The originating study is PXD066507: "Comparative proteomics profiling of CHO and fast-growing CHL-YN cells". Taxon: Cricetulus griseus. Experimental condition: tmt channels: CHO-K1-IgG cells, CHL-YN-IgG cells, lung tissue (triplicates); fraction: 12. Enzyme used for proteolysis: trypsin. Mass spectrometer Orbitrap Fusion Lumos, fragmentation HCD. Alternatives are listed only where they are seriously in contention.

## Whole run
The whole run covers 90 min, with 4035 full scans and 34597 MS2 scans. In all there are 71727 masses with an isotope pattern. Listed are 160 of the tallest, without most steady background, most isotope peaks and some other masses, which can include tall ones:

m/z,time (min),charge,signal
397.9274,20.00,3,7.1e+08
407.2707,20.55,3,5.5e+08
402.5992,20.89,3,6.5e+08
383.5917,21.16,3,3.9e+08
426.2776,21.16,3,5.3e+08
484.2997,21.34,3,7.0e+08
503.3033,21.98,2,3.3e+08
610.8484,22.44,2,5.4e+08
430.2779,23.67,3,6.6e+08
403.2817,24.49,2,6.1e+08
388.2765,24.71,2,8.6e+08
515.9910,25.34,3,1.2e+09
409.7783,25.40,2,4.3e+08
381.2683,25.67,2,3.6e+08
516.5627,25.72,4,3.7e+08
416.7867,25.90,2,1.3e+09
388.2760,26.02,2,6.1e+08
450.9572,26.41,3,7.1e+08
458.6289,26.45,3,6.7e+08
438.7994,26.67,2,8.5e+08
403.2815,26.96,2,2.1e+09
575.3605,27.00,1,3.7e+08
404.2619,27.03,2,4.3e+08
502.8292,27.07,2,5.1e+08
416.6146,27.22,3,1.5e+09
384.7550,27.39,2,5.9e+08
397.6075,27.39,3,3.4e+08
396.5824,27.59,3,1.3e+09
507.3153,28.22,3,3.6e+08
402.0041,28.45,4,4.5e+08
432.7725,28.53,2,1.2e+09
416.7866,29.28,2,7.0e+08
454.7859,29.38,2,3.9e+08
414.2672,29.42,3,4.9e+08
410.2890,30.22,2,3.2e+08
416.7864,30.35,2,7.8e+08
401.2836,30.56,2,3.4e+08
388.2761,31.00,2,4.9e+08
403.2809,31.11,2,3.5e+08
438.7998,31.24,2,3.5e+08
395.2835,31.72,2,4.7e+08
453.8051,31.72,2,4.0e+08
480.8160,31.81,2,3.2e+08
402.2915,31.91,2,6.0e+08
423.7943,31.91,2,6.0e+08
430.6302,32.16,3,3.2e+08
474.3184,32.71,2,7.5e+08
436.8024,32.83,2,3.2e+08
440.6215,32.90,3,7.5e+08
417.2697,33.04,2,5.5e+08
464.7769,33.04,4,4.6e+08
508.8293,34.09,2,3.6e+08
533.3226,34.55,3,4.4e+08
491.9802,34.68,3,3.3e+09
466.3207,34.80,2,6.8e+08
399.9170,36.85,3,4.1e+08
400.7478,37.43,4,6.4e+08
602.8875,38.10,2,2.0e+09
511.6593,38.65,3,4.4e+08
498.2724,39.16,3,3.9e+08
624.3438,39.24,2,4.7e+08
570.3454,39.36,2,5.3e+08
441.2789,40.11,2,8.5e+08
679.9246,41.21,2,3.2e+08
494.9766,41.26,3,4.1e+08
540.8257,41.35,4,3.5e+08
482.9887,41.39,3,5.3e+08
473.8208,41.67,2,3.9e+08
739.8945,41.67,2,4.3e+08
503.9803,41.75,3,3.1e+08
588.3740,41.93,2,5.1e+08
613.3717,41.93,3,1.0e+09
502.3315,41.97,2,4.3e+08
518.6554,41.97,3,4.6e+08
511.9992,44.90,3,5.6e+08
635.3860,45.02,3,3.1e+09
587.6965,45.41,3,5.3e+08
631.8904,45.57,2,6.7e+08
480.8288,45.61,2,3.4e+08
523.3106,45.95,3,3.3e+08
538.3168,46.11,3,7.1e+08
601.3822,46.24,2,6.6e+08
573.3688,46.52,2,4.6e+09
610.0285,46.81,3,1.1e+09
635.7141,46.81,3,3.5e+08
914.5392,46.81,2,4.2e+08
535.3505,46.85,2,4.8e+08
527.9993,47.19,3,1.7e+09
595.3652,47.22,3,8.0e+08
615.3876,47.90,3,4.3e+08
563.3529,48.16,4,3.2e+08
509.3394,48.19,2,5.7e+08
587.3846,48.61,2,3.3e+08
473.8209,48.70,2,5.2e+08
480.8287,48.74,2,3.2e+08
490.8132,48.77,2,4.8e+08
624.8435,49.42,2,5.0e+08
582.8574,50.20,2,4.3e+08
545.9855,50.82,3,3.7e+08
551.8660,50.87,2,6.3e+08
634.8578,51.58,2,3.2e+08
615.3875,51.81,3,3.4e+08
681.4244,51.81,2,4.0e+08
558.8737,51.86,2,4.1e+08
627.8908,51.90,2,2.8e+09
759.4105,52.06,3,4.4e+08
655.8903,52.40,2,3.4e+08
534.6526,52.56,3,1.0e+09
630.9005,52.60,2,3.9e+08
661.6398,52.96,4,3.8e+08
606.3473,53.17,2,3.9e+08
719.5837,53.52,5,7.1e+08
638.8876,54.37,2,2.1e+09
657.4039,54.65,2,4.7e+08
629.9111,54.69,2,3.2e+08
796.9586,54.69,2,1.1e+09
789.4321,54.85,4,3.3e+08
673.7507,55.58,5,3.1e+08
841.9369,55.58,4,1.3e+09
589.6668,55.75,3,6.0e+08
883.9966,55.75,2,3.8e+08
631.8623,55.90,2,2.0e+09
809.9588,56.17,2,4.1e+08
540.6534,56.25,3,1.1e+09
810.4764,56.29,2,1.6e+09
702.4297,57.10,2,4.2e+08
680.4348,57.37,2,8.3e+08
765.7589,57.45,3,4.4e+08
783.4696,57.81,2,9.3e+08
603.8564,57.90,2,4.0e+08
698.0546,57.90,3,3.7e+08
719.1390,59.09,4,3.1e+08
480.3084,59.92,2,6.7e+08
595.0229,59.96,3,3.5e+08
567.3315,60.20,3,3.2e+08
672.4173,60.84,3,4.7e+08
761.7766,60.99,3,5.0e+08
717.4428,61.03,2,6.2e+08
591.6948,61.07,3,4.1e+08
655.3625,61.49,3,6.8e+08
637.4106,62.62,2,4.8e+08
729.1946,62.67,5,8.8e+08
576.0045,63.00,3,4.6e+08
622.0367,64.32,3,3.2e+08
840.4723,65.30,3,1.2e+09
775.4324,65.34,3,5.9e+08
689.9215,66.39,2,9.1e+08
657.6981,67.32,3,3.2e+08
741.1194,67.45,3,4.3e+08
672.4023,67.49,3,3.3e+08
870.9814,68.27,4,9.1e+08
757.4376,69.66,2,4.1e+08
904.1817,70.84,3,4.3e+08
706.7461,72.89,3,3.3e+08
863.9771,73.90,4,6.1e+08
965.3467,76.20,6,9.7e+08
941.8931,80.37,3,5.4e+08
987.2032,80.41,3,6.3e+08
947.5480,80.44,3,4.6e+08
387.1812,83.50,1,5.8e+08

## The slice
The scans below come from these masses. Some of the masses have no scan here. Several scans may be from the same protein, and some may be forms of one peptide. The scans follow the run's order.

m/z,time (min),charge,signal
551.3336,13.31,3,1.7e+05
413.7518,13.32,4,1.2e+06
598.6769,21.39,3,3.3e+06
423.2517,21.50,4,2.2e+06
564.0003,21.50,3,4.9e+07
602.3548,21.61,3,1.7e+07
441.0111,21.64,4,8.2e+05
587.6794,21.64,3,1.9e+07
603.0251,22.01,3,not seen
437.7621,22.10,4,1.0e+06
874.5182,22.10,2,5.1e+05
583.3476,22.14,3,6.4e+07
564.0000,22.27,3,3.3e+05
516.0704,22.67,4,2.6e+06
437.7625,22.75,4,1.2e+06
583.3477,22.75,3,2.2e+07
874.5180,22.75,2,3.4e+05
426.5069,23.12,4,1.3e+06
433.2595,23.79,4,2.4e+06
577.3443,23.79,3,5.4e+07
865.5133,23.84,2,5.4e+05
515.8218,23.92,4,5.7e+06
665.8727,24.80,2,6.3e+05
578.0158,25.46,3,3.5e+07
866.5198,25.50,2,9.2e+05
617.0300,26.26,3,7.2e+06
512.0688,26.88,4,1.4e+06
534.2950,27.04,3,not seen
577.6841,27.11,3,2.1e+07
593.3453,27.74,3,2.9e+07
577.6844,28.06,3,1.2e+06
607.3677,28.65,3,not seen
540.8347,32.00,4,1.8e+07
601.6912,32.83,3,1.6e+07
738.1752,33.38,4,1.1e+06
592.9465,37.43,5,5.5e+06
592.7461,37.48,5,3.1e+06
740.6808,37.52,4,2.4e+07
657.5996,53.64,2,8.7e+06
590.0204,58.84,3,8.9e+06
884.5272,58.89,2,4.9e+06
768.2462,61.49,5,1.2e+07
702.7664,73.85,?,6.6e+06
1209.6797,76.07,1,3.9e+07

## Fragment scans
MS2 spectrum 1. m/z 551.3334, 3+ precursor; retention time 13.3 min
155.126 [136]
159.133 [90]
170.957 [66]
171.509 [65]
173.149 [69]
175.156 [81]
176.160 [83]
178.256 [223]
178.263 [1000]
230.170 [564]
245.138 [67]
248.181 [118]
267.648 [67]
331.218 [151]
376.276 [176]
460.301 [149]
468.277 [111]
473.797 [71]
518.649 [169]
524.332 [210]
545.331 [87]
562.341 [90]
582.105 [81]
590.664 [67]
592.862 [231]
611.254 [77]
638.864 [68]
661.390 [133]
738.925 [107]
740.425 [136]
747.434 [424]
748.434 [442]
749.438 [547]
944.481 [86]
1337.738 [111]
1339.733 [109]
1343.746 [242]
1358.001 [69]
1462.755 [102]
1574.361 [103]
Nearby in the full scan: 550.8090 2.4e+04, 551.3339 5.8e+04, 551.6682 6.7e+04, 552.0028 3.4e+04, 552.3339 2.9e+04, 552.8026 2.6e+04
Sequence: (tmt)-THHQK(tmt)GEK(tmt) (99%)
From: Ribosome-binding protein 1 (Rrbp1, A0A9J7G634)
Ion assignments:
376.276,y1
562.341,y3
460.301,y4(2+)
524.332,y5(2+)
592.862,y6(2+)
661.390,y7(2+)
331.218,b1
468.277,b2
638.864,b7(2+)
545.331,precursor-18(3+)
230.170,tag ion

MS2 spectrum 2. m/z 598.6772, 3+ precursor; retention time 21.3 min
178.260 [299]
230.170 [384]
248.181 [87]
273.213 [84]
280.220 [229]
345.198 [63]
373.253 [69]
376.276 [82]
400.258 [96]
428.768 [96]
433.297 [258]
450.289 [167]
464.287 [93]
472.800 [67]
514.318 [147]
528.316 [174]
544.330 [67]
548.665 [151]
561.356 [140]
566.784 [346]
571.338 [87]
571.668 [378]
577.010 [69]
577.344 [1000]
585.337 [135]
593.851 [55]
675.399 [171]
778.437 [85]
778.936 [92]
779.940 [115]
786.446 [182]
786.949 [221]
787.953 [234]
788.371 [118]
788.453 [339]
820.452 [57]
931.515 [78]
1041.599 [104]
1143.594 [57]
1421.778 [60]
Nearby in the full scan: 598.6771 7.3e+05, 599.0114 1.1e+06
Sequence: (tmt)-K(tmt)M(ox)EGAQNQGK(tmt) (90%)
From: Ribosome-binding protein 1 (Rrbp1, A0A9J7G634)
Ion assignments:
376.276,y1
433.297,y2
561.356,y3
675.399,y4
931.515,y7
544.330,y3-17
1143.594,y9-64
577.344,precursor-64(3+)
230.170,tag ion

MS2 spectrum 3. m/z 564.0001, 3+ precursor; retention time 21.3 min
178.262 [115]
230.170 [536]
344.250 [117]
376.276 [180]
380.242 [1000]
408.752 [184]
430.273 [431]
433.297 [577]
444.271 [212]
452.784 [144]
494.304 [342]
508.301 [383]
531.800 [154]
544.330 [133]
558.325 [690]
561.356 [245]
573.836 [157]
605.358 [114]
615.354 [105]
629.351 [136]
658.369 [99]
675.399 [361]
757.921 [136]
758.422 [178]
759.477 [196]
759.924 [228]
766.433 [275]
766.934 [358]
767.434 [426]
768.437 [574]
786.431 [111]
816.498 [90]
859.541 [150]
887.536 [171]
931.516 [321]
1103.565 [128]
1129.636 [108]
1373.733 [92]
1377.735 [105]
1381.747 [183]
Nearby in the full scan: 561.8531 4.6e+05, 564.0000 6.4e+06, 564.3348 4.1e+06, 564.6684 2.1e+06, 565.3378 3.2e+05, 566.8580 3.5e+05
Sequence: (tmt)-K(tmt)GDGAQNQGK(tmt) (99%)
From: Ribosome-binding protein 1 (Rrbp1, A0A9J7G634)
Ion assignments:
376.276,y1
433.297,y2
561.356,y3
675.399,y4
931.516,y7
1103.565,y9
759.477,b3
380.242,b3(2+)
816.498,b4
408.752,b4(2+)
887.536,b5
444.271,b5(2+)
508.301,b6(2+)
1129.636,b7
629.351,b8(2+)
544.330,y3-17
658.369,y4-17
786.431,y5-17
859.541,a5
558.325,precursor-17(3+)
230.170,tag ion

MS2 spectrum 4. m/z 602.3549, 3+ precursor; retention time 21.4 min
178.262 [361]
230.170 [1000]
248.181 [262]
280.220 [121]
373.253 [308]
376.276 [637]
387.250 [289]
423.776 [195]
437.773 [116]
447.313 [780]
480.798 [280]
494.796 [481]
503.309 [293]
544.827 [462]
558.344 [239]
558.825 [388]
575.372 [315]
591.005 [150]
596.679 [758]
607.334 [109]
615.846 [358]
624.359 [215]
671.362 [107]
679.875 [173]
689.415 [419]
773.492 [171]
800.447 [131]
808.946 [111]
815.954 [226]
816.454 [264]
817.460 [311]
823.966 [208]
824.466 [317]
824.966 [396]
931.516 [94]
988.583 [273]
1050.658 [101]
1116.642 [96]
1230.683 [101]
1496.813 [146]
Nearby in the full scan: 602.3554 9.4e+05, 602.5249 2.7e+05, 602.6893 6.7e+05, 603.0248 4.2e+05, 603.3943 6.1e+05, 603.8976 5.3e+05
Sequence: (tmt)-K(tmt)GETNQNQAK(tmt) (99%)
From: Ribosome-binding protein 1 (Rrbp1, A0A9J7G634)
Ion assignments:
376.276,y1
447.313,y2
575.372,y3
689.415,y4
931.516,y6
773.492,b3
387.250,b3(2+)
437.773,b4(2+)
988.583,b5
494.796,b5(2+)
1116.642,b6
558.825,b6(2+)
1230.683,b7
615.846,b7(2+)
679.875,b8(2+)
558.344,y3-17
800.447,y5-17
607.334,b7-17(2+)
671.362,b8-17(2+)
596.679,precursor-17(3+)
230.170,tag ion

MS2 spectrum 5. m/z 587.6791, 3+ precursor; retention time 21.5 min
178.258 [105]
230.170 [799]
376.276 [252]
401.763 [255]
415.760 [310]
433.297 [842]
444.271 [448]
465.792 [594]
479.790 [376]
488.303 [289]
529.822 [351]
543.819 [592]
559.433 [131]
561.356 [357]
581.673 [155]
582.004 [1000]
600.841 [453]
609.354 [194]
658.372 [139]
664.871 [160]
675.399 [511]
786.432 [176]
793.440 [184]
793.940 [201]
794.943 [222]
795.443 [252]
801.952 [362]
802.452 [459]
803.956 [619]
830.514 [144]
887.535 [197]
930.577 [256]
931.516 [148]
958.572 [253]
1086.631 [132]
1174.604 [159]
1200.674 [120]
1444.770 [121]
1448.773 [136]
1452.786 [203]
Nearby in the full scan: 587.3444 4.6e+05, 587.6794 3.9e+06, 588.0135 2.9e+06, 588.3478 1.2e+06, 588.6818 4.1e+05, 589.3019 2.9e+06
Sequence: (tmt)-K(tmt)GGEGAQNQGK(tmt) (99%)
From: Ribosome-binding protein 1 (Rrbp1, A0A9J7G634)
Ion assignments:
376.276,y1
433.297,y2
561.356,y3
675.399,y4
931.516,y7
1174.604,y10
830.514,b4
415.760,b4(2+)
887.535,b5
444.271,b5(2+)
958.572,b6
479.790,b6(2+)
1086.631,b7
543.819,b7(2+)
1200.674,b8
600.841,b8(2+)
664.871,b9(2+)
658.372,y4-17
786.432,y5-17
559.433,a1
930.577,a6
581.673,precursor-18(3+)
582.004,precursor-17(3+)
230.170,tag ion

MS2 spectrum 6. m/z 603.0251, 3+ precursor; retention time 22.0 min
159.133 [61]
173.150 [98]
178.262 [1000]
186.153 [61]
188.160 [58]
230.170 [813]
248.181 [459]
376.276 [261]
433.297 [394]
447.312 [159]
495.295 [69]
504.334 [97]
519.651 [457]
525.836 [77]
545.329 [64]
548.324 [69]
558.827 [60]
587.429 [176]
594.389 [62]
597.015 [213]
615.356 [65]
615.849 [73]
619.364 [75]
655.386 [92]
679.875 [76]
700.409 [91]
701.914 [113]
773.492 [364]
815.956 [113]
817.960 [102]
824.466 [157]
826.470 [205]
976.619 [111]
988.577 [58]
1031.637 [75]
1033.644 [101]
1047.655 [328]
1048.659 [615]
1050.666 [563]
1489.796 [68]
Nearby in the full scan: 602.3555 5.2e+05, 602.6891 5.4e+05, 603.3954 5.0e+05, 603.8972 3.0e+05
Sequence: (tmt)-K(tmt)GETNQNQAK(tmt) isolated at M+2 (99%)
From: Ribosome-binding protein 1 (Rrbp1, A0A9J7G634)
Ion assignments:
376.276,y1
447.312,y2
587.429,b1
773.492,b3
988.577,b5
558.827,b6(2+)
615.849,b7(2+)
679.875,b8(2+)
230.170,tag ion

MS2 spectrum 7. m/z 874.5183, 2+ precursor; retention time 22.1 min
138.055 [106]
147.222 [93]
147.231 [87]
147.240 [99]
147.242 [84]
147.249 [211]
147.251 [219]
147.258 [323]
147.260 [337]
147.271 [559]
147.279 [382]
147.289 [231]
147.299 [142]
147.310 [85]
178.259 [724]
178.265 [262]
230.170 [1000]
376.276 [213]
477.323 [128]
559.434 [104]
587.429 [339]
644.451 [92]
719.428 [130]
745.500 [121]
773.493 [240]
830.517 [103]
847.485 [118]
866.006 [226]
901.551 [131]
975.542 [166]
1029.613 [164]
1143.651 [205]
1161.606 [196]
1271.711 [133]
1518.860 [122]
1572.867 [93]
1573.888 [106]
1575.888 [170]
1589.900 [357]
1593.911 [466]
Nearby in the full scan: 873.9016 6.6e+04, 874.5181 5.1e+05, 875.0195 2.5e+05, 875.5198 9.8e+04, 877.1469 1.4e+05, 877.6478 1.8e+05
Sequence: (tmt)-K(tmt)GEGAQNQTK(tmt) (99%)
From: Ribosome-binding protein 1 (Rrbp1, A0A9J7G634)
Ion assignments:
376.276,y1
477.323,y2
719.428,y4
847.485,y5
975.542,y7
1161.606,y9
587.429,b1
644.451,b2
773.493,b3
830.517,b4
901.551,b5
1029.613,b6
1143.651,b7
1271.711,b8
559.434,a1
745.500,a3
866.006,precursor-17(2+)
230.170,tag ion

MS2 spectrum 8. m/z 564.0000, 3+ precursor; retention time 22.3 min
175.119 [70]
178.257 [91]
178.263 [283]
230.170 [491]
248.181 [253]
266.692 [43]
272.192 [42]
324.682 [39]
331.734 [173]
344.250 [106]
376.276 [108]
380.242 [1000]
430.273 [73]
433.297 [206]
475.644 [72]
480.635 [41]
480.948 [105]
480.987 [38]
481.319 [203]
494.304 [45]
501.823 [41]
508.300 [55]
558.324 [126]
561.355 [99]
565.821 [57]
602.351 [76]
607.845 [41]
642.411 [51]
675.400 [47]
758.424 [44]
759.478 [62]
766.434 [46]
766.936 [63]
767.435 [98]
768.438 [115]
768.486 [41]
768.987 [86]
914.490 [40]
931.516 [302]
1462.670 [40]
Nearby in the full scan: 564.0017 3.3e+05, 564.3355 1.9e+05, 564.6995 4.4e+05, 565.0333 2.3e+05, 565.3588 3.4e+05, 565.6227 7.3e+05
Same precursor as scan 3. Shared peaks include that scan's b3, b3(2+), b6(2+), y1, y2, y3, y4 and y7.
Sequence: (tmt)-K(tmt)GDGAQNQGK(tmt) (99%)
From: Ribosome-binding protein 1 (Rrbp1, A0A9J7G634)
Ion assignments:
376.276,y1
433.297,y2
561.355,y3
675.400,y4
931.516,y7
759.478,b3
380.242,b3(2+)
508.300,b6(2+)
914.490,y7-17
558.324,precursor-17(3+)
230.170,tag ion

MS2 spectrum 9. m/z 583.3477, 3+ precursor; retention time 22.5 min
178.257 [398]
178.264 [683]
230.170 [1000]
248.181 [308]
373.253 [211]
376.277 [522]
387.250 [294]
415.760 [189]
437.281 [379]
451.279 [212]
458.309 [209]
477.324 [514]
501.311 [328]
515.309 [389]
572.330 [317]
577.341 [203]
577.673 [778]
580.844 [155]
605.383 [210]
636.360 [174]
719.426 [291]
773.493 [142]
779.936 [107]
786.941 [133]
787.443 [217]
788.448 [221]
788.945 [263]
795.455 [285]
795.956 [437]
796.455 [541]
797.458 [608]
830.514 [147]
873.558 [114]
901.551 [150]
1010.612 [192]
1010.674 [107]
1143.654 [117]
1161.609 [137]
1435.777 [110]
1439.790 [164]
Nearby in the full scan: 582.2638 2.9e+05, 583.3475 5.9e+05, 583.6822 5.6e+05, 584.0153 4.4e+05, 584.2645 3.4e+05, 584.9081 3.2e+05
The same neutral mass as scan 7, in a different charge state and at about the same time. Recurring here: scan 7's b3, b4, b5, b7, y1, y2, y4 and y9.
Sequence: (tmt)-K(tmt)GEGAQNQTK(tmt) (99%)
From: Ribosome-binding protein 1 (Rrbp1, A0A9J7G634)
Ion assignments:
376.277,y1
477.324,y2
605.383,y3
719.426,y4
1161.609,y9
773.493,b3
387.250,b3(2+)
830.514,b4
415.760,b4(2+)
901.551,b5
451.279,b5(2+)
515.309,b6(2+)
1143.654,b7
572.330,b7(2+)
636.360,b8(2+)
873.558,a5
577.341,precursor-18(3+)
577.673,precursor-17(3+)
230.170,tag ion

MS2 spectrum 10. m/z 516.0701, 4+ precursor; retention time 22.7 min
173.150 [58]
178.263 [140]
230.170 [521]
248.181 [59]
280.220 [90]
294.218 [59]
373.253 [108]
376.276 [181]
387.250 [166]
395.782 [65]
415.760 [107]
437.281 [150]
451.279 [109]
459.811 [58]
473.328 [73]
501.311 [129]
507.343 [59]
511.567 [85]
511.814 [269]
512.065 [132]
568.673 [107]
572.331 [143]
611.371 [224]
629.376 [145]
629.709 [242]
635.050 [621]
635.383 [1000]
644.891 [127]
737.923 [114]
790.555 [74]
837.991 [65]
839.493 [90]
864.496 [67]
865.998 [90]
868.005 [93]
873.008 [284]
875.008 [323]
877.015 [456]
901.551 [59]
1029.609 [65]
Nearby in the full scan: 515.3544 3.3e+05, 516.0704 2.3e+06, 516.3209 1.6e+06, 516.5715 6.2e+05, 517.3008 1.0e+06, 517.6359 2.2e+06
Sequence: (tmt)-K(tmt)GEGAQNQGK(tmt)K(tmt) (99%)
From: Ribosome-binding protein 1 (Rrbp1, A0A9J7G634)
Ion assignments:
376.276,y1
790.555,y3
395.782,y3(2+)
459.811,y4(2+)
644.891,y8(2+)
737.923,y10(2+)
294.218,b1(2+)
387.250,b3(2+)
415.760,b4(2+)
901.551,b5
451.279,b5(2+)
1029.609,b6
572.331,b7(2+)
511.567,precursor-18(4+)
511.814,precursor-17(4+)
230.170,tag ion
512.065,precursor-17(4+) isotope

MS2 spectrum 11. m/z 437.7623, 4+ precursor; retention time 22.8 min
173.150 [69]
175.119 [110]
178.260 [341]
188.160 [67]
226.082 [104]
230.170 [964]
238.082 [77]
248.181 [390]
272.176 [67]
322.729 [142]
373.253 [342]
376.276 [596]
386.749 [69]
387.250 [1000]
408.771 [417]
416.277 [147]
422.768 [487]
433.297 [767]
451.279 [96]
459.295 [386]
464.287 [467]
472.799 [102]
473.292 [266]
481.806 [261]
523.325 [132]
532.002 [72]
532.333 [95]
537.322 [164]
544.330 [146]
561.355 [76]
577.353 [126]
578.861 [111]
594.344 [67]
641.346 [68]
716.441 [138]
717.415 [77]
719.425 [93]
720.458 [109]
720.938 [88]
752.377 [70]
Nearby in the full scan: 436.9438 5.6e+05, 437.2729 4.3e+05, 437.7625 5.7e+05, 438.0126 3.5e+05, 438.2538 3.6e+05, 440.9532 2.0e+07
Sequence: (tmt)-K(tmt)GEATQNQGK(tmt) (99%)
From: Ribosome-binding protein 1 (Rrbp1, A0A9J7G634)
Ion assignments:
376.276,y1
433.297,y2
561.355,y3
322.729,b2(2+)
387.250,b3(2+)
422.768,b4(2+)
473.292,b5(2+)
537.322,b6(2+)
594.344,b7(2+)
544.330,y3-17
464.287,b5-18(2+)
230.170,tag ion

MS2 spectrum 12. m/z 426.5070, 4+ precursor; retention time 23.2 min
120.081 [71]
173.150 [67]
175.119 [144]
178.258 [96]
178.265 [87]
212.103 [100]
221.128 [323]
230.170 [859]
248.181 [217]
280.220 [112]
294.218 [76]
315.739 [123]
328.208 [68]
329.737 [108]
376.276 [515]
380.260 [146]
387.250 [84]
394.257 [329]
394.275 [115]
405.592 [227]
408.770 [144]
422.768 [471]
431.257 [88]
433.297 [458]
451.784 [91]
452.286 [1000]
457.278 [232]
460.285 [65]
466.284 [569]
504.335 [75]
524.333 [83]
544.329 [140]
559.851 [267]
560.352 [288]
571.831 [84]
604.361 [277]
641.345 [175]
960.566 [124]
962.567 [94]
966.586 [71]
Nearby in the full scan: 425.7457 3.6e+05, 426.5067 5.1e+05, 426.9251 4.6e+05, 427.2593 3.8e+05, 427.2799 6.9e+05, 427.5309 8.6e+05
Sequence: (tmt)-K(tmt)AEGSPNQGK(tmt) (99%)
From: Ribosome-binding protein 1 (Rrbp1, A0A9J7G634)
Ion assignments:
376.276,y1
433.297,y2
294.218,b1(2+)
329.737,b2(2+)
394.257,b3(2+)
422.768,b4(2+)
466.284,b5(2+)
571.831,b7(2+)
544.329,y3-17
457.278,b5-18(2+)
230.170,tag ion

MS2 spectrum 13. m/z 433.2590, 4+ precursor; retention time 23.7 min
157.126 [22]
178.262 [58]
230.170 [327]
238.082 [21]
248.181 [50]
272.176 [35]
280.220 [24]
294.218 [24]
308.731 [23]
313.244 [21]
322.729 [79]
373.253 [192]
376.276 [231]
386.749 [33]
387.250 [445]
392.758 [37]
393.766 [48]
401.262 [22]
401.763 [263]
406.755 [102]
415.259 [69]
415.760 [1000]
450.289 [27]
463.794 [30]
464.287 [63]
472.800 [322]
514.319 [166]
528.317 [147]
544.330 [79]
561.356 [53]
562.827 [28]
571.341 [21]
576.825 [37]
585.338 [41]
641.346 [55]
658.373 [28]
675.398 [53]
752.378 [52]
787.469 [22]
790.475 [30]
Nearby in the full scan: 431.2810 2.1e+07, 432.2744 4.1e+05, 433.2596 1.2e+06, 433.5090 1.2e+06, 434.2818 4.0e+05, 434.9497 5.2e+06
Sequence: (tmt)-K(tmt)GEGPQNQGK(tmt) (99%)
From: Ribosome-binding protein 1 (Rrbp1, A0A9J7G634)
Ion assignments:
376.276,y1
561.356,y3
675.398,y4
294.218,b1(2+)
322.729,b2(2+)
387.250,b3(2+)
415.760,b4(2+)
464.287,b5(2+)
528.317,b6(2+)
585.338,b7(2+)
544.330,y3-17
658.373,y4-17
406.755,b4-18(2+)
576.825,b7-17(2+)
230.170,tag ion

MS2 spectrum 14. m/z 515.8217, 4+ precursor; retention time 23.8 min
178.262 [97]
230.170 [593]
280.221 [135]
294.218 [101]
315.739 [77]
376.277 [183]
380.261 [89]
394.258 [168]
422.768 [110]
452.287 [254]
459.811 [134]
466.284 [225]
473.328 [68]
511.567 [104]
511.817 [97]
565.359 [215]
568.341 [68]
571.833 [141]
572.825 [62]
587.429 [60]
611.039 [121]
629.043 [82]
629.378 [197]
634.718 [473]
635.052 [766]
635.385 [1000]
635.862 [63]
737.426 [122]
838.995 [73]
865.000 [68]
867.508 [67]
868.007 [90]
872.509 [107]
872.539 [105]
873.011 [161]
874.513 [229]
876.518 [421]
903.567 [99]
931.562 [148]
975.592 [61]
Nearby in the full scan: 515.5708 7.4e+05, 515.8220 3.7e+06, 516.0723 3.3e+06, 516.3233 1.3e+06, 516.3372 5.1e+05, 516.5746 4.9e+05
Compared with scan 12, this peptide measures about 357.26 Da heavier. The peaks in common include that scan's b1(2+), b3(2+), b4(2+), b5(2+), b7(2+) and y1.
Sequence: (tmt)-K(tmt)AEGSPNQGK(tmt)K(tmt) (99%)
From: Ribosome-binding protein 1 (Rrbp1, A0A9J7G634)
Ion assignments:
376.277,y1
459.811,y4(2+)
565.359,y6(2+)
737.426,y10(2+)
587.429,b1
294.218,b1(2+)
394.258,b3(2+)
422.768,b4(2+)
931.562,b5
466.284,b5(2+)
571.833,b7(2+)
635.862,b8(2+)
903.567,a5
511.567,precursor-17(4+)
230.170,tag ion
511.817,precursor-17(4+) isotope

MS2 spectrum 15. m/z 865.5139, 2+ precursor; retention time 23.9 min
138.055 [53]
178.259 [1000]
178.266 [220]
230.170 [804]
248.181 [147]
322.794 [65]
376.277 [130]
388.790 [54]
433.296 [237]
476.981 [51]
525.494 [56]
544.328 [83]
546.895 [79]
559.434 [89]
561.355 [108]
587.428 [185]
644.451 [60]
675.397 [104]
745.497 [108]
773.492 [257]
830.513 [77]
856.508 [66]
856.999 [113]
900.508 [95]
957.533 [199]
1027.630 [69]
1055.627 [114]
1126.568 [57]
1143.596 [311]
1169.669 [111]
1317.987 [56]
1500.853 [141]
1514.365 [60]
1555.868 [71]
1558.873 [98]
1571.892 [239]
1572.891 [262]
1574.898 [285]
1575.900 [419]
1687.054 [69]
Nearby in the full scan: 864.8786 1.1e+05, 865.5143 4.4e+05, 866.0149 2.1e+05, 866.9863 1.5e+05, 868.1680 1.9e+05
Same neutral mass as scan 13, at another charge and at about the same time. Recurring here: scan 13's y1, y3 and y4.
Sequence: (tmt)-K(tmt)GEGPQNQGK(tmt) (99%)
From: Ribosome-binding protein 1 (Rrbp1, A0A9J7G634)
Ion assignments:
376.277,y1
433.296,y2
561.355,y3
675.397,y4
900.508,y6
957.533,y7
1143.596,y9
587.428,b1
644.451,b2
773.492,b3
830.513,b4
1055.627,b6
1169.669,b7
544.328,y3-17
1126.568,y9-17
559.434,a1
745.497,a3
1027.630,a6
856.508,precursor-18(2+)
856.999,precursor-17(2+)
230.170,tag ion

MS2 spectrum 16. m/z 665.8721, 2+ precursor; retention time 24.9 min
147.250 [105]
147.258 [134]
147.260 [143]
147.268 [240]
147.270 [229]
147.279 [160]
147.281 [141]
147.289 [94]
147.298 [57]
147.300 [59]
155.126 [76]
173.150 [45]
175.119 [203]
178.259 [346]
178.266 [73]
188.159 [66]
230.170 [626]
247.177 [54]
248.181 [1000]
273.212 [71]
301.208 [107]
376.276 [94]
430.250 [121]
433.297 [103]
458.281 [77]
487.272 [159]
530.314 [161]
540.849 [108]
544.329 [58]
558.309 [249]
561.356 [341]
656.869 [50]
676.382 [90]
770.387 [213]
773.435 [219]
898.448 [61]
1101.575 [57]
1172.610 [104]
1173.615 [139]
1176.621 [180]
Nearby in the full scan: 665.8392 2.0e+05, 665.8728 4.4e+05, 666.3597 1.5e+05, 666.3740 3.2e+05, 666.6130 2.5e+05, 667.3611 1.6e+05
Sequence: (tmt)-AEGAPN(deam)QGK(tmt) (99%)
From: Ribosome-binding protein 1 (Rrbp1, A0A9J7G634)
Ion assignments:
376.276,y1
433.297,y2
561.356,y3
676.382,y4
773.435,y5
301.208,b1
430.250,b2
487.272,b3
558.309,b4
770.387,b6
898.448,b7
544.329,y3-17
273.212,a1
530.314,a4
656.869,precursor-18(2+)
230.170,tag ion

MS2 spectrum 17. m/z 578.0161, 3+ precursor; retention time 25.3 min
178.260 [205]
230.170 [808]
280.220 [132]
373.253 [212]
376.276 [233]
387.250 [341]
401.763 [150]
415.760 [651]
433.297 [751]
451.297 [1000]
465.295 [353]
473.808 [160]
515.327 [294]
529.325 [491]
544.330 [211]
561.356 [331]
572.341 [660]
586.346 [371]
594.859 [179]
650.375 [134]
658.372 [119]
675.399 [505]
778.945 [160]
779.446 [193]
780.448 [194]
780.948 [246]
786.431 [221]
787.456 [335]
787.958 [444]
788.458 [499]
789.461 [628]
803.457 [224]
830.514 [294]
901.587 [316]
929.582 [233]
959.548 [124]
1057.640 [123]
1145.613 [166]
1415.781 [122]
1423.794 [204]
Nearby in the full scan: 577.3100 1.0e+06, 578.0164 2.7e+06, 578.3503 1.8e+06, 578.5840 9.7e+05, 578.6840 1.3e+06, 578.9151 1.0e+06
Sequence: (tmt)-K(tmt)GEGVQNQGK(tmt) (99%)
From: Ribosome-binding protein 1 (Rrbp1, A0A9J7G634)
Ion assignments:
376.276,y1
433.297,y2
561.356,y3
675.399,y4
803.457,y5
959.548,y7
1145.613,y9
387.250,b3(2+)
830.514,b4
415.760,b4(2+)
929.582,b5
465.295,b5(2+)
1057.640,b6
529.325,b6(2+)
586.346,b7(2+)
650.375,b8(2+)
544.330,y3-17
658.372,y4-17
786.431,y5-17
901.587,a5
572.341,precursor-17(3+)
230.170,tag ion

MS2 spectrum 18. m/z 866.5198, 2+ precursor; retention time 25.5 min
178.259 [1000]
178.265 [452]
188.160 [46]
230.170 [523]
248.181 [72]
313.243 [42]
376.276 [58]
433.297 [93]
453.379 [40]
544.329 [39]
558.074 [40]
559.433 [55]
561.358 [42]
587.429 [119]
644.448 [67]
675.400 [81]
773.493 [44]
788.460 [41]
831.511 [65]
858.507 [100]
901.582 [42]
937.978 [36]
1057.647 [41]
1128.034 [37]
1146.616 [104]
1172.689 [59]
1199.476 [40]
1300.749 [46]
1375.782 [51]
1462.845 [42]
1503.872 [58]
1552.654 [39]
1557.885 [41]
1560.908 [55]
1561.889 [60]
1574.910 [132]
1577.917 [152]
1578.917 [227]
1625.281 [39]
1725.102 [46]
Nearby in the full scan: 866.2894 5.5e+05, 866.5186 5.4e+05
The same neutral mass as scan 17, at another charge and at about the same time. The peaks in common include scan 17's b6, y1, y2, y3 and y4.
Sequence: (tmt)-K(tmt)GEGVQNQGK(tmt) (90%)
From: Ribosome-binding protein 1 (Rrbp1, A0A9J7G634)
Ion assignments:
376.276,y1
433.297,y2
561.358,y3
675.400,y4
587.429,b1
644.448,b2
773.493,b3
1057.647,b6
544.329,y3-17
559.433,a1
230.170,tag ion

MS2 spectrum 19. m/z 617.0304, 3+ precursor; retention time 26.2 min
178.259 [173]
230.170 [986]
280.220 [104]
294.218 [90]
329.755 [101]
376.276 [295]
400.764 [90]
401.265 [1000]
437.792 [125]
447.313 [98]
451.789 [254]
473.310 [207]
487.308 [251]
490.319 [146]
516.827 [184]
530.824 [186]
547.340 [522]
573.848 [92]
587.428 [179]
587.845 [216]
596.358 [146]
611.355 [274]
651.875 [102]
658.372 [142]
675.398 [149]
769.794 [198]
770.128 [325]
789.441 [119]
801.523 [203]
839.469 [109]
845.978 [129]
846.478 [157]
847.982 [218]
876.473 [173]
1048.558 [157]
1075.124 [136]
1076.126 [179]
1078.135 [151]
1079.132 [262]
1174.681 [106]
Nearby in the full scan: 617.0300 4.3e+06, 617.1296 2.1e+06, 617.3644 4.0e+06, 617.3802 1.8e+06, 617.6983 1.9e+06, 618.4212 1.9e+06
Sequence: (tmt)-K(tmt)VDTASNQGNK(tmt) (99%)
From: Ribosome-binding protein 1 (Rrbp1, A0A9J7G634)
Ion assignments:
376.276,y1
490.319,y2
547.340,y3
675.398,y4
789.441,y5
876.473,y6
1048.558,y8
587.428,b1
294.218,b1(2+)
801.523,b3
401.265,b3(2+)
451.789,b4(2+)
487.308,b5(2+)
530.824,b6(2+)
1174.681,b7
587.845,b7(2+)
651.875,b8(2+)
658.372,y4-17
611.355,precursor-17(3+)
230.170,tag ion

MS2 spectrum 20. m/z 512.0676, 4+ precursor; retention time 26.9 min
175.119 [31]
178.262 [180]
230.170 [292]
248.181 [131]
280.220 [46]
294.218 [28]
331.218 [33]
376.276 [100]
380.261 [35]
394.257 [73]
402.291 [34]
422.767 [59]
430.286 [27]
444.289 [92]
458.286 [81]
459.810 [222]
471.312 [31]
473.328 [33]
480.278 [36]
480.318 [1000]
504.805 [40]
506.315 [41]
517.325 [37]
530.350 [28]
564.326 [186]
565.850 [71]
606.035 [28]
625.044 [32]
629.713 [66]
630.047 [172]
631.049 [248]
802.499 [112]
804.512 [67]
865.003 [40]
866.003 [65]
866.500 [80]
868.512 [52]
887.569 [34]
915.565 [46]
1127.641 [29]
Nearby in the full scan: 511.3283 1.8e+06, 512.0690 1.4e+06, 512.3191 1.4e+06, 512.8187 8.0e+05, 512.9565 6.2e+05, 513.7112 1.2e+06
Sequence: (tmt)-K(tmt)AEGAPN(deam)QGK(tmt)K(tmt) (99%)
From: Ribosome-binding protein 1 (Rrbp1, A0A9J7G634)
Ion assignments:
376.276,y1
459.810,y4(2+)
517.325,y5(2+)
565.850,y6(2+)
294.218,b1(2+)
394.257,b3(2+)
422.767,b4(2+)
915.565,b5
458.286,b5(2+)
1127.641,b7
564.326,b7(2+)
887.569,a5
230.170,tag ion

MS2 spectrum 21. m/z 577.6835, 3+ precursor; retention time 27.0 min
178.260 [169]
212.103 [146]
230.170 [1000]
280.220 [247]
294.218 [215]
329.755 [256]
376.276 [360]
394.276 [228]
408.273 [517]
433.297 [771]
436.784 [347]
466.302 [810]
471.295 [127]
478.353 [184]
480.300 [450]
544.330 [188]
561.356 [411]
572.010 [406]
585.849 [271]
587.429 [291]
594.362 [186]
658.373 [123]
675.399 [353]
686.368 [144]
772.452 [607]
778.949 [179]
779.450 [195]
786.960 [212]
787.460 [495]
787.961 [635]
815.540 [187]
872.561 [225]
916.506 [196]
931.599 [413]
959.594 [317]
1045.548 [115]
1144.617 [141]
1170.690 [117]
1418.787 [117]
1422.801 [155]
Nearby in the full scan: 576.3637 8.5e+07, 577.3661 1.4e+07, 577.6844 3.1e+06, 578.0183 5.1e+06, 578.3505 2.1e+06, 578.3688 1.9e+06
Sequence: (tmt)-K(tmt)VEGSPNQGK(tmt) (99%)
From: Ribosome-binding protein 1 (Rrbp1, A0A9J7G634)
Ion assignments:
376.276,y1
433.297,y2
561.356,y3
675.399,y4
772.452,y5
916.506,y7
1045.548,y8
1144.617,y9
587.429,b1
294.218,b1(2+)
815.540,b3
408.273,b3(2+)
872.561,b4
436.784,b4(2+)
959.594,b5
480.300,b5(2+)
1170.690,b7
585.849,b7(2+)
544.330,y3-17
658.373,y4-17
471.295,b5-18(2+)
931.599,a5
572.010,precursor-17(3+)
212.103,internal PN
230.170,tag ion

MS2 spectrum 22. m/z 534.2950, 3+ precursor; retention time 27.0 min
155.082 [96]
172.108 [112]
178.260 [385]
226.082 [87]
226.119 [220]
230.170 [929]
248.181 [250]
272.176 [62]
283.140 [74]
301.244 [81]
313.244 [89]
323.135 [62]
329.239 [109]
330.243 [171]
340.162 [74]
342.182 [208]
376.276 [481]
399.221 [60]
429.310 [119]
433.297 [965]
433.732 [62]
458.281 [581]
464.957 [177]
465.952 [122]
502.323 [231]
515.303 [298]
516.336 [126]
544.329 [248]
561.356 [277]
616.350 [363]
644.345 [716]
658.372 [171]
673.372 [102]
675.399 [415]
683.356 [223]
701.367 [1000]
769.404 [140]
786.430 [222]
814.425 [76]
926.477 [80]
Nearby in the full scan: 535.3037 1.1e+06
Relative to scan 13, the neutral mass is about 129.14 Da lighter. The peaks in common include that scan's y1, y3 and y4.
Sequence: (tmt)-K(succ)GEGPQNQGK(tmt) (90%)
From: Ribosome-binding protein 1 (Rrbp1, A0A9J7G634)
Ion assignments:
376.276,y1
433.297,y2
561.356,y3
675.399,y4
458.281,b1
515.303,b2
644.345,b3
701.367,b4
926.477,b6
544.329,y3-17
658.372,y4-17
786.430,y5-17
683.356,b4-18
342.182,b4-18(2+)
616.350,a3
673.372,a4
155.082,internal GP
226.119,internal PQ
283.140,internal GPQ
340.162,internal PQN
230.170,tag ion

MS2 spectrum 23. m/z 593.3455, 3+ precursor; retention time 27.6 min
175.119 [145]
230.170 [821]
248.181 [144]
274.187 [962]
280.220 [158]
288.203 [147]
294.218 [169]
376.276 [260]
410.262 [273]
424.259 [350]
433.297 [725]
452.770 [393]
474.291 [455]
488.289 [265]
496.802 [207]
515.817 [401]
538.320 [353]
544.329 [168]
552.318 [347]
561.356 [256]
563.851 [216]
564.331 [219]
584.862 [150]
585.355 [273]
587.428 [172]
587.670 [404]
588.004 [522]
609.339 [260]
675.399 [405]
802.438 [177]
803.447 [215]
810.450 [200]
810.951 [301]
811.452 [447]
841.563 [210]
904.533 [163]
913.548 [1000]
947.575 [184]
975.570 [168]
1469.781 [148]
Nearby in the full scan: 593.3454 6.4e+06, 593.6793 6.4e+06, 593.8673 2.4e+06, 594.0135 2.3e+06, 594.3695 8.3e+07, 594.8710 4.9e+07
Compared with scan 2, this peptide measures about 16.00 Da lighter. Recurring here: that scan's y1, y2, y3 and y4.
Sequence: (tmt)-K(tmt)MEGAQNQGK(tmt) (99%)
From: Ribosome-binding protein 1 (Rrbp1, A0A9J7G634)
Ion assignments:
376.276,y1
433.297,y2
561.356,y3
675.399,y4
587.428,b1
294.218,b1(2+)
424.259,b3(2+)
904.533,b4
452.770,b4(2+)
975.570,b5
488.289,b5(2+)
552.318,b6(2+)
609.339,b7(2+)
544.329,y3-17
947.575,a5
587.670,precursor-17(3+)
230.170,tag ion
588.004,precursor-17(3+) isotope

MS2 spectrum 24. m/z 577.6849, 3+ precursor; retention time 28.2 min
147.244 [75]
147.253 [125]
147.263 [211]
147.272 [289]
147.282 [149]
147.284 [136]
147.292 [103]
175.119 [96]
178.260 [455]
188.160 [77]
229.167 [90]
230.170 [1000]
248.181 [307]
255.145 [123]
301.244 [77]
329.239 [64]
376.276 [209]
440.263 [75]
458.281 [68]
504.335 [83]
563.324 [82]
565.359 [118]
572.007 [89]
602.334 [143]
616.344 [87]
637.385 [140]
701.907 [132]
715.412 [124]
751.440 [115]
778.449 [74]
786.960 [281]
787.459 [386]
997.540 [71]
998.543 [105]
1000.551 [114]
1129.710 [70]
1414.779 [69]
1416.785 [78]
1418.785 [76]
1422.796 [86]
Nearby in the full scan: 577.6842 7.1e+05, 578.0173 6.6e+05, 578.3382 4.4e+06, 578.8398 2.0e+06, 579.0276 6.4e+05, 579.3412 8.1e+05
Sequence: (tmt)-VEGSPNQGK(tmt)K(tmt) (90%)
From: Ribosome-binding protein 1 (Rrbp1, A0A9J7G634)
Ion assignments:
376.276,y1
1129.710,y6
565.359,y6(2+)
637.385,y8(2+)
701.907,y9(2+)
329.239,b1
458.281,b2
602.334,b4
301.244,a1
572.007,precursor-17(3+)
230.170,tag ion

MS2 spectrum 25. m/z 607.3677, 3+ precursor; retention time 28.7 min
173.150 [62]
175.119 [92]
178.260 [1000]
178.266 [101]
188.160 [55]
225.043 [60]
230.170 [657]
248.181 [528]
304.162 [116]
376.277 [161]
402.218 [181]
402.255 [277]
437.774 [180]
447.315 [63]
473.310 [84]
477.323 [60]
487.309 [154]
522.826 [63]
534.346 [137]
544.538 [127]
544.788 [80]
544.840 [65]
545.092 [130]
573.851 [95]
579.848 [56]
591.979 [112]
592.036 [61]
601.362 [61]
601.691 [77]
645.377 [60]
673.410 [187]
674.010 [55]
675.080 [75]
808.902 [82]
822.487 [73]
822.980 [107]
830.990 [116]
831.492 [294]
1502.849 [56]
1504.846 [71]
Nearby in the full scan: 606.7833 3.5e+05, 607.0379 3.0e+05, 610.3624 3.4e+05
Sequence: (tmt)-K(tmt)TDAVANQGTK(tmt) (99%)
From: Ribosome-binding protein 1 (Rrbp1, A0A9J7G634)
Ion assignments:
376.277,y1
477.323,y2
534.346,y3
402.255,b3(2+)
437.774,b4(2+)
487.309,b5(2+)
522.826,b6(2+)
579.848,b7(2+)
645.377,y4-17
601.362,precursor-18(3+)
601.691,precursor-17(3+)
230.170,tag ion

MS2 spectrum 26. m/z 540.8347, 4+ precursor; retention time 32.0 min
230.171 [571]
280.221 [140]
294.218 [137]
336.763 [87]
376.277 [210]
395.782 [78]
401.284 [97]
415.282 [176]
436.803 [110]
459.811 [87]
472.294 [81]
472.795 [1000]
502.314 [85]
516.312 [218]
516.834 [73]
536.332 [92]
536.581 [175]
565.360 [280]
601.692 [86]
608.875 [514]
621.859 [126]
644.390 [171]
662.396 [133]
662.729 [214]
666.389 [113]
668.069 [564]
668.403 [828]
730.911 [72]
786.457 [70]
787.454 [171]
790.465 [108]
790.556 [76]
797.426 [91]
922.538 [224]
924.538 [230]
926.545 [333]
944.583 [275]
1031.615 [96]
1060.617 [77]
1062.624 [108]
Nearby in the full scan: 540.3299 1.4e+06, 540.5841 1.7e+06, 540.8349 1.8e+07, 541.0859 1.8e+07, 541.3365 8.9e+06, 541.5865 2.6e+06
Sequence: (tmt)-K(tmt)LEDSPNQGK(tmt)K(tmt) (99%)
From: Ribosome-binding protein 1 (Rrbp1, A0A9J7G634)
Ion assignments:
376.277,y1
790.556,y3
395.782,y3(2+)
459.811,y4(2+)
516.834,y5(2+)
565.360,y6(2+)
608.875,y7(2+)
666.389,y8(2+)
730.911,y9(2+)
787.454,y10(2+)
294.218,b1(2+)
415.282,b3(2+)
944.583,b4
472.795,b4(2+)
1031.615,b5
516.312,b5(2+)
621.859,b7(2+)
536.332,precursor-18(4+)
536.581,precursor-17(4+)
230.171,tag ion

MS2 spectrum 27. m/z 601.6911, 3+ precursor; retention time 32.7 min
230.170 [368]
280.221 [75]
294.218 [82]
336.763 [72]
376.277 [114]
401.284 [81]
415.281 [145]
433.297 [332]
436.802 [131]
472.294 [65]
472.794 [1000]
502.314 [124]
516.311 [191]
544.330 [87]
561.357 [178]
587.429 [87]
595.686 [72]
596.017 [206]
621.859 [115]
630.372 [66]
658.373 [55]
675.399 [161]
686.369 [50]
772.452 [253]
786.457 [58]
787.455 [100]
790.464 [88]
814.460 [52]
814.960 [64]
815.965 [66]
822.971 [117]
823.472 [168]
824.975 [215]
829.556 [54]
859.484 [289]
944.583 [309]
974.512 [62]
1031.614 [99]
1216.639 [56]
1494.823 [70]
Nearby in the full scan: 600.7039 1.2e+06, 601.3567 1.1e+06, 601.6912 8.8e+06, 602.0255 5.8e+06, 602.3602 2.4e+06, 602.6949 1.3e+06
Compared with scan 26, the neutral mass is about 357.26 Da lighter. Recurring here: scan 26's b1(2+), b3(2+), b4, b4(2+), b5, b5(2+), b7(2+) and y1. Moved by the same mass: that scan's y3 to 433.297 (y2 here).
Sequence: (tmt)-K(tmt)LEDSPNQGK(tmt) (99%)
From: Ribosome-binding protein 1 (Rrbp1, A0A9J7G634)
Ion assignments:
376.277,y1
433.297,y2
561.357,y3
675.399,y4
772.452,y5
859.484,y6
974.512,y7
1216.639,y9
587.429,b1
294.218,b1(2+)
829.556,b3
415.281,b3(2+)
944.583,b4
472.794,b4(2+)
1031.614,b5
516.311,b5(2+)
621.859,b7(2+)
544.330,y3-17
658.373,y4-17
595.686,precursor-18(3+)
596.017,precursor-17(3+)
230.170,tag ion

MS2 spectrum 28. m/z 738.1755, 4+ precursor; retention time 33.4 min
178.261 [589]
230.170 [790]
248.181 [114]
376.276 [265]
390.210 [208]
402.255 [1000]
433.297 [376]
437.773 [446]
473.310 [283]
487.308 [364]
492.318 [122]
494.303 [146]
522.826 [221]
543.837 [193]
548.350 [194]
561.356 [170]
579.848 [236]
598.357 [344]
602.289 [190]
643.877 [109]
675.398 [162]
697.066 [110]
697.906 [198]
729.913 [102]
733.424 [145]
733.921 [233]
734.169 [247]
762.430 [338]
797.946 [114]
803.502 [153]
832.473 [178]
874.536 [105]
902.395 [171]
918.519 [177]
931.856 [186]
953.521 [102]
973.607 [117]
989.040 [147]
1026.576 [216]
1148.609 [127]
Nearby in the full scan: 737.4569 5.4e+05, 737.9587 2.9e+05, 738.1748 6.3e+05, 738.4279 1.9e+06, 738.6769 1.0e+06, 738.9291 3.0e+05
Compared with scan 25, the neutral mass is about 1129.59 Da heavier. The peaks in common include scan 25's b3(2+), b4(2+), b5(2+), b6(2+), b7(2+) and y1.
Sequence: (tmt)-K(tmt)TDAVANQGTK(tmt)TEGVSNQGK(tmt) (99%)
From: Ribosome-binding protein 1 (Rrbp1, A0A9J7G634)
Ion assignments:
376.276,y1
433.297,y2
561.356,y3
675.398,y4
762.430,y5
918.519,y7
1148.609,y9
832.473,y12(2+)
953.521,y14(2+)
989.040,y15(2+)
803.502,b3
402.255,b3(2+)
874.536,b4
437.773,b4(2+)
973.607,b5
487.308,b5(2+)
522.826,b6(2+)
579.848,b7(2+)
643.877,b8(2+)
697.066,b14(3+)
733.921,precursor-17(4+)
230.170,tag ion
734.169,precursor-17(4+) isotope

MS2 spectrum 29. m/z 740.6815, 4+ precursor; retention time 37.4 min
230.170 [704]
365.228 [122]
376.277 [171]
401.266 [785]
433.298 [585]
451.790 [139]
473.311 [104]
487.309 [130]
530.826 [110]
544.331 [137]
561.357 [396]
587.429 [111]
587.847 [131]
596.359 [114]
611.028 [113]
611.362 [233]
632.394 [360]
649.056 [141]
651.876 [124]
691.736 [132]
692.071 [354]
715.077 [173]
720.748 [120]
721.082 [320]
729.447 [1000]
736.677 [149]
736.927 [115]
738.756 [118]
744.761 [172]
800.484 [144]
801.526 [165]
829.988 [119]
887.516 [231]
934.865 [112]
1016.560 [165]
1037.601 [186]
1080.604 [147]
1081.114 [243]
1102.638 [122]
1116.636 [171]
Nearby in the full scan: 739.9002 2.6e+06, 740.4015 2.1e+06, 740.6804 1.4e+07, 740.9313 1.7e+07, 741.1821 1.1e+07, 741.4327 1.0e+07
Compared with scan 19, this peptide measures about 1110.63 Da heavier. Recurring here: that scan's b3, b3(2+), b4(2+), b5(2+), b6(2+), b7(2+), b8(2+) and y1.
Sequence: (tmt)-K(tmt)VDTASNQGNK(tmt)LESAPAQGK(tmt) (99%)
From: Ribosome-binding protein 1 (Rrbp1, A0A9J7G634)
Ion assignments:
376.277,y1
433.298,y2
561.357,y3
632.394,y4
729.447,y5
365.228,y5(2+)
800.484,y6
887.516,y7
1016.560,y8
587.429,b1
801.526,b3
401.266,b3(2+)
451.790,b4(2+)
487.309,b5(2+)
530.826,b6(2+)
587.847,b7(2+)
651.876,b8(2+)
611.028,b11(3+)
691.736,b13(3+)
720.748,b14(3+)
544.331,y3-17
230.170,tag ion
611.362,b11(3+) isotope

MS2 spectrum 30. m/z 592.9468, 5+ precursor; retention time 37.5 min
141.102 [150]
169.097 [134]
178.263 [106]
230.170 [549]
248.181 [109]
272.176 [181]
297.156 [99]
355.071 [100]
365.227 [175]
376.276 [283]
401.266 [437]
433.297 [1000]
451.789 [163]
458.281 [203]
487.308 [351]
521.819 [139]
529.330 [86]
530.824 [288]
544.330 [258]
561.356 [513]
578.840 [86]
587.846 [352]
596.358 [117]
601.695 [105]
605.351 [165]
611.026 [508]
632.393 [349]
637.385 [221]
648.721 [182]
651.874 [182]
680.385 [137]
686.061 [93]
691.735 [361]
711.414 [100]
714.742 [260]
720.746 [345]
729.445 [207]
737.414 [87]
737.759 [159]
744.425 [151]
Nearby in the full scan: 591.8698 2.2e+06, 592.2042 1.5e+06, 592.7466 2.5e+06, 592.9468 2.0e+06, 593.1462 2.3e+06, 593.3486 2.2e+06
Sequence: (tmt)-K(tmt)VDTASNQGNK(tmt)LESAPAQGK(tmt) isolated at M+1 (99%)
From: Ribosome-binding protein 1 (Rrbp1, A0A9J7G634)
Ion assignments:
376.276,y1
433.297,y2
561.356,y3
632.393,y4
729.445,y5
365.227,y5(2+)
401.266,b3(2+)
451.789,b4(2+)
487.308,b5(2+)
530.824,b6(2+)
587.846,b7(2+)
651.874,b8(2+)
680.385,b9(2+)
737.414,b10(2+)
611.026,b11(3+)
648.721,b12(3+)
691.735,b13(3+)
720.746,b14(3+)
744.425,b15(3+)
544.330,y3-17
521.819,b6-18(2+)
578.840,b7-18(2+)
141.102,internal AP-28
169.097,internal AP
297.156,internal PAQ
529.330,internal GNK(tmt)
230.170,tag ion

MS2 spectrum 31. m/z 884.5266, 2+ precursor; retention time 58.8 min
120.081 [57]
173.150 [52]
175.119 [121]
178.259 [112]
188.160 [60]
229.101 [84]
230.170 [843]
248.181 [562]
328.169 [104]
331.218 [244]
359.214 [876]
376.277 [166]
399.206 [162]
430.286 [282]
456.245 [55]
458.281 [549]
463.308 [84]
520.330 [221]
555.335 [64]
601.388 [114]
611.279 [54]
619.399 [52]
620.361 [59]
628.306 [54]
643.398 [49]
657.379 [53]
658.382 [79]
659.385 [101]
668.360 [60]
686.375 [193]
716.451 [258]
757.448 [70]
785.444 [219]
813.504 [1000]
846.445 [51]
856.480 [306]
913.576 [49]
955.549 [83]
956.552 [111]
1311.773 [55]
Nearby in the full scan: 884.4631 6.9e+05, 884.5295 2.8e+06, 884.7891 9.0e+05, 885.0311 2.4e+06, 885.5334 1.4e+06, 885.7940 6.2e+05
Sequence: (tmt)-EVPMVAVPPVGSK(tmt) (99%)
From: Ribosome-binding protein 1 (Rrbp1, A0A9J7G634)
Ion assignments:
376.277,y1
463.308,y2
520.330,y3
619.399,y4
716.451,y5
813.504,y6
359.214,b1
458.281,b2
555.335,b3
686.375,b4
785.444,b5
856.480,b6
955.549,b7
601.388,y4-18
668.360,b4-18
331.218,a1
430.286,a2
658.382,a4
757.448,a5
229.101,internal PM
328.169,internal VPM
399.206,internal PMVA
230.170,tag ion

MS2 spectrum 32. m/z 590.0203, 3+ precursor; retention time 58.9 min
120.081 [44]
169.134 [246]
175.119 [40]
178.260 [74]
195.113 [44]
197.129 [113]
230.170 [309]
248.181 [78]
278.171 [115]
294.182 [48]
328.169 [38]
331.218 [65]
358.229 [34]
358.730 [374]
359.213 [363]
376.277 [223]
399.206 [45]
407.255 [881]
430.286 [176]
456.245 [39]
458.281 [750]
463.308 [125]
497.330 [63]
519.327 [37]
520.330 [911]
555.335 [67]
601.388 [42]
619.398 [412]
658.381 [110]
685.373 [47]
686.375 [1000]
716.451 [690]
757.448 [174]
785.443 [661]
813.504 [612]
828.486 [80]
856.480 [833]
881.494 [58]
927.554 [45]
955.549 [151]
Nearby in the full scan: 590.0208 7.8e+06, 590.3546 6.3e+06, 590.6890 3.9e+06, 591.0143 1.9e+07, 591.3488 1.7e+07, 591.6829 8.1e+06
Same neutral mass as scan 31, in a different charge state and at about the same time. Shared peaks include scan 31's b6, b7, y1, y2, y3, y4, y5 and y6.
Sequence: (tmt)-EVPMVAVPPVGSK(tmt) (99%)
From: Ribosome-binding protein 1 (Rrbp1, A0A9J7G634)
Ion assignments:
376.277,y1
463.308,y2
520.330,y3
619.398,y4
716.451,y5
358.730,y5(2+)
813.504,y6
407.255,y6(2+)
359.213,b1
458.281,b2
555.335,b3
686.375,b4
785.443,b5
856.480,b6
955.549,b7
601.388,y4-18
331.218,a1
430.286,a2
658.381,a4
757.448,a5
828.486,a6
927.554,a7
169.134,internal VP-28
195.113,internal PP
197.129,internal VP
294.182,internal VPP
328.169,internal VPM
399.206,internal PMVA
230.170,tag ion

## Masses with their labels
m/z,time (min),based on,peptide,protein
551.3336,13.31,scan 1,(tmt)-THHQK(tmt)GEK(tmt),Rrbp1
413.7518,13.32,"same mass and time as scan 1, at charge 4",(tmt)-THHQK(tmt)GEK(tmt),Rrbp1
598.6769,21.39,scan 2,(tmt)-K(tmt)M(ox)EGAQNQGK(tmt),Rrbp1
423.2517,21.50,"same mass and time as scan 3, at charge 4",(tmt)-K(tmt)GDGAQNQGK(tmt),Rrbp1
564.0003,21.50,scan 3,(tmt)-K(tmt)GDGAQNQGK(tmt),Rrbp1
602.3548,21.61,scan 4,(tmt)-K(tmt)GETNQNQAK(tmt),Rrbp1
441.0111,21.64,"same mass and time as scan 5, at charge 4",(tmt)-K(tmt)GGEGAQNQGK(tmt),Rrbp1
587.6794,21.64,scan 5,(tmt)-K(tmt)GGEGAQNQGK(tmt),Rrbp1
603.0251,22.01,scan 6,(tmt)-K(tmt)GETNQNQAK(tmt) isolated at M+2,Rrbp1
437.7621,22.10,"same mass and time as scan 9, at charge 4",(tmt)-K(tmt)GEGAQNQTK(tmt),Rrbp1
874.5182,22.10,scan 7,(tmt)-K(tmt)GEGAQNQTK(tmt),Rrbp1
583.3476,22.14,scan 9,(tmt)-K(tmt)GEGAQNQTK(tmt),Rrbp1
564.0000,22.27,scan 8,(tmt)-K(tmt)GDGAQNQGK(tmt),Rrbp1
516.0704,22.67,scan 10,(tmt)-K(tmt)GEGAQNQGK(tmt)K(tmt),Rrbp1
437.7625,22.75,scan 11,(tmt)-K(tmt)GEATQNQGK(tmt),Rrbp1
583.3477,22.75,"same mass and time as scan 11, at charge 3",(tmt)-K(tmt)GEATQNQGK(tmt),Rrbp1
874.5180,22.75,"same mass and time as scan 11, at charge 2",(tmt)-K(tmt)GEATQNQGK(tmt),Rrbp1
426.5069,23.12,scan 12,(tmt)-K(tmt)AEGSPNQGK(tmt),Rrbp1
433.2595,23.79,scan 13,(tmt)-K(tmt)GEGPQNQGK(tmt),Rrbp1
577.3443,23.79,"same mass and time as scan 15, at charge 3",(tmt)-K(tmt)GEGPQNQGK(tmt),Rrbp1
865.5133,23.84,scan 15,(tmt)-K(tmt)GEGPQNQGK(tmt),Rrbp1
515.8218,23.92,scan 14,(tmt)-K(tmt)AEGSPNQGK(tmt)K(tmt),Rrbp1
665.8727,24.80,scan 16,(tmt)-AEGAPN(deam)QGK(tmt),Rrbp1
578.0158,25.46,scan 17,(tmt)-K(tmt)GEGVQNQGK(tmt),Rrbp1
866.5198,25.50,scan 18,(tmt)-K(tmt)GEGVQNQGK(tmt),Rrbp1
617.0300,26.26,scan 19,(tmt)-K(tmt)VDTASNQGNK(tmt),Rrbp1
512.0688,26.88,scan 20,(tmt)-K(tmt)AEGAPN(deam)QGK(tmt)K(tmt),Rrbp1
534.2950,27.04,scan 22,(tmt)-K(succ)GEGPQNQGK(tmt),Rrbp1
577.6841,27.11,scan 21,(tmt)-K(tmt)VEGSPNQGK(tmt),Rrbp1
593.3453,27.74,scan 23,(tmt)-K(tmt)MEGAQNQGK(tmt),Rrbp1
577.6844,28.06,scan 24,(tmt)-VEGSPNQGK(tmt)K(tmt),Rrbp1
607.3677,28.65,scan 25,(tmt)-K(tmt)TDAVANQGTK(tmt),Rrbp1
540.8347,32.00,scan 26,(tmt)-K(tmt)LEDSPNQGK(tmt)K(tmt),Rrbp1
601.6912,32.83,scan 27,(tmt)-K(tmt)LEDSPNQGK(tmt),Rrbp1
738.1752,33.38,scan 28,(tmt)-K(tmt)TDAVANQGTK(tmt)TEGVSNQGK(tmt),Rrbp1
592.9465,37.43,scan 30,(tmt)-K(tmt)VDTASNQGNK(tmt)LESAPAQGK(tmt) isolated at M+1,Rrbp1
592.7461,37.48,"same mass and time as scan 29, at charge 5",(tmt)-K(tmt)VDTASNQGNK(tmt)LESAPAQGK(tmt),Rrbp1
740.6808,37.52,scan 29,(tmt)-K(tmt)VDTASNQGNK(tmt)LESAPAQGK(tmt),Rrbp1
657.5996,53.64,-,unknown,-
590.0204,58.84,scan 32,(tmt)-EVPMVAVPPVGSK(tmt),Rrbp1
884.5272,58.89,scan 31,(tmt)-EVPMVAVPPVGSK(tmt),Rrbp1
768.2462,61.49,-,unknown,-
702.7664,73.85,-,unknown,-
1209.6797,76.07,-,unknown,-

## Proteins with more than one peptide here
- Scans 1, 2, 3, 4, 5, 6, 7, 8, 9, 10, 11, 12, 13, 14, 15, 16, 17, 18, 19, 20, 21, 22, 23, 24, 25, 26, 27, 28, 29, 30, 31 and 32: 23 peptides of Ribosome-binding protein 1 (Rrbp1, A0A9J7G634). These scans cover residues 52-59, 176-188, 230-250, 300-320, 331-360, 381-391, 531-550, 641-671 and 691-730 of its 1526 residues.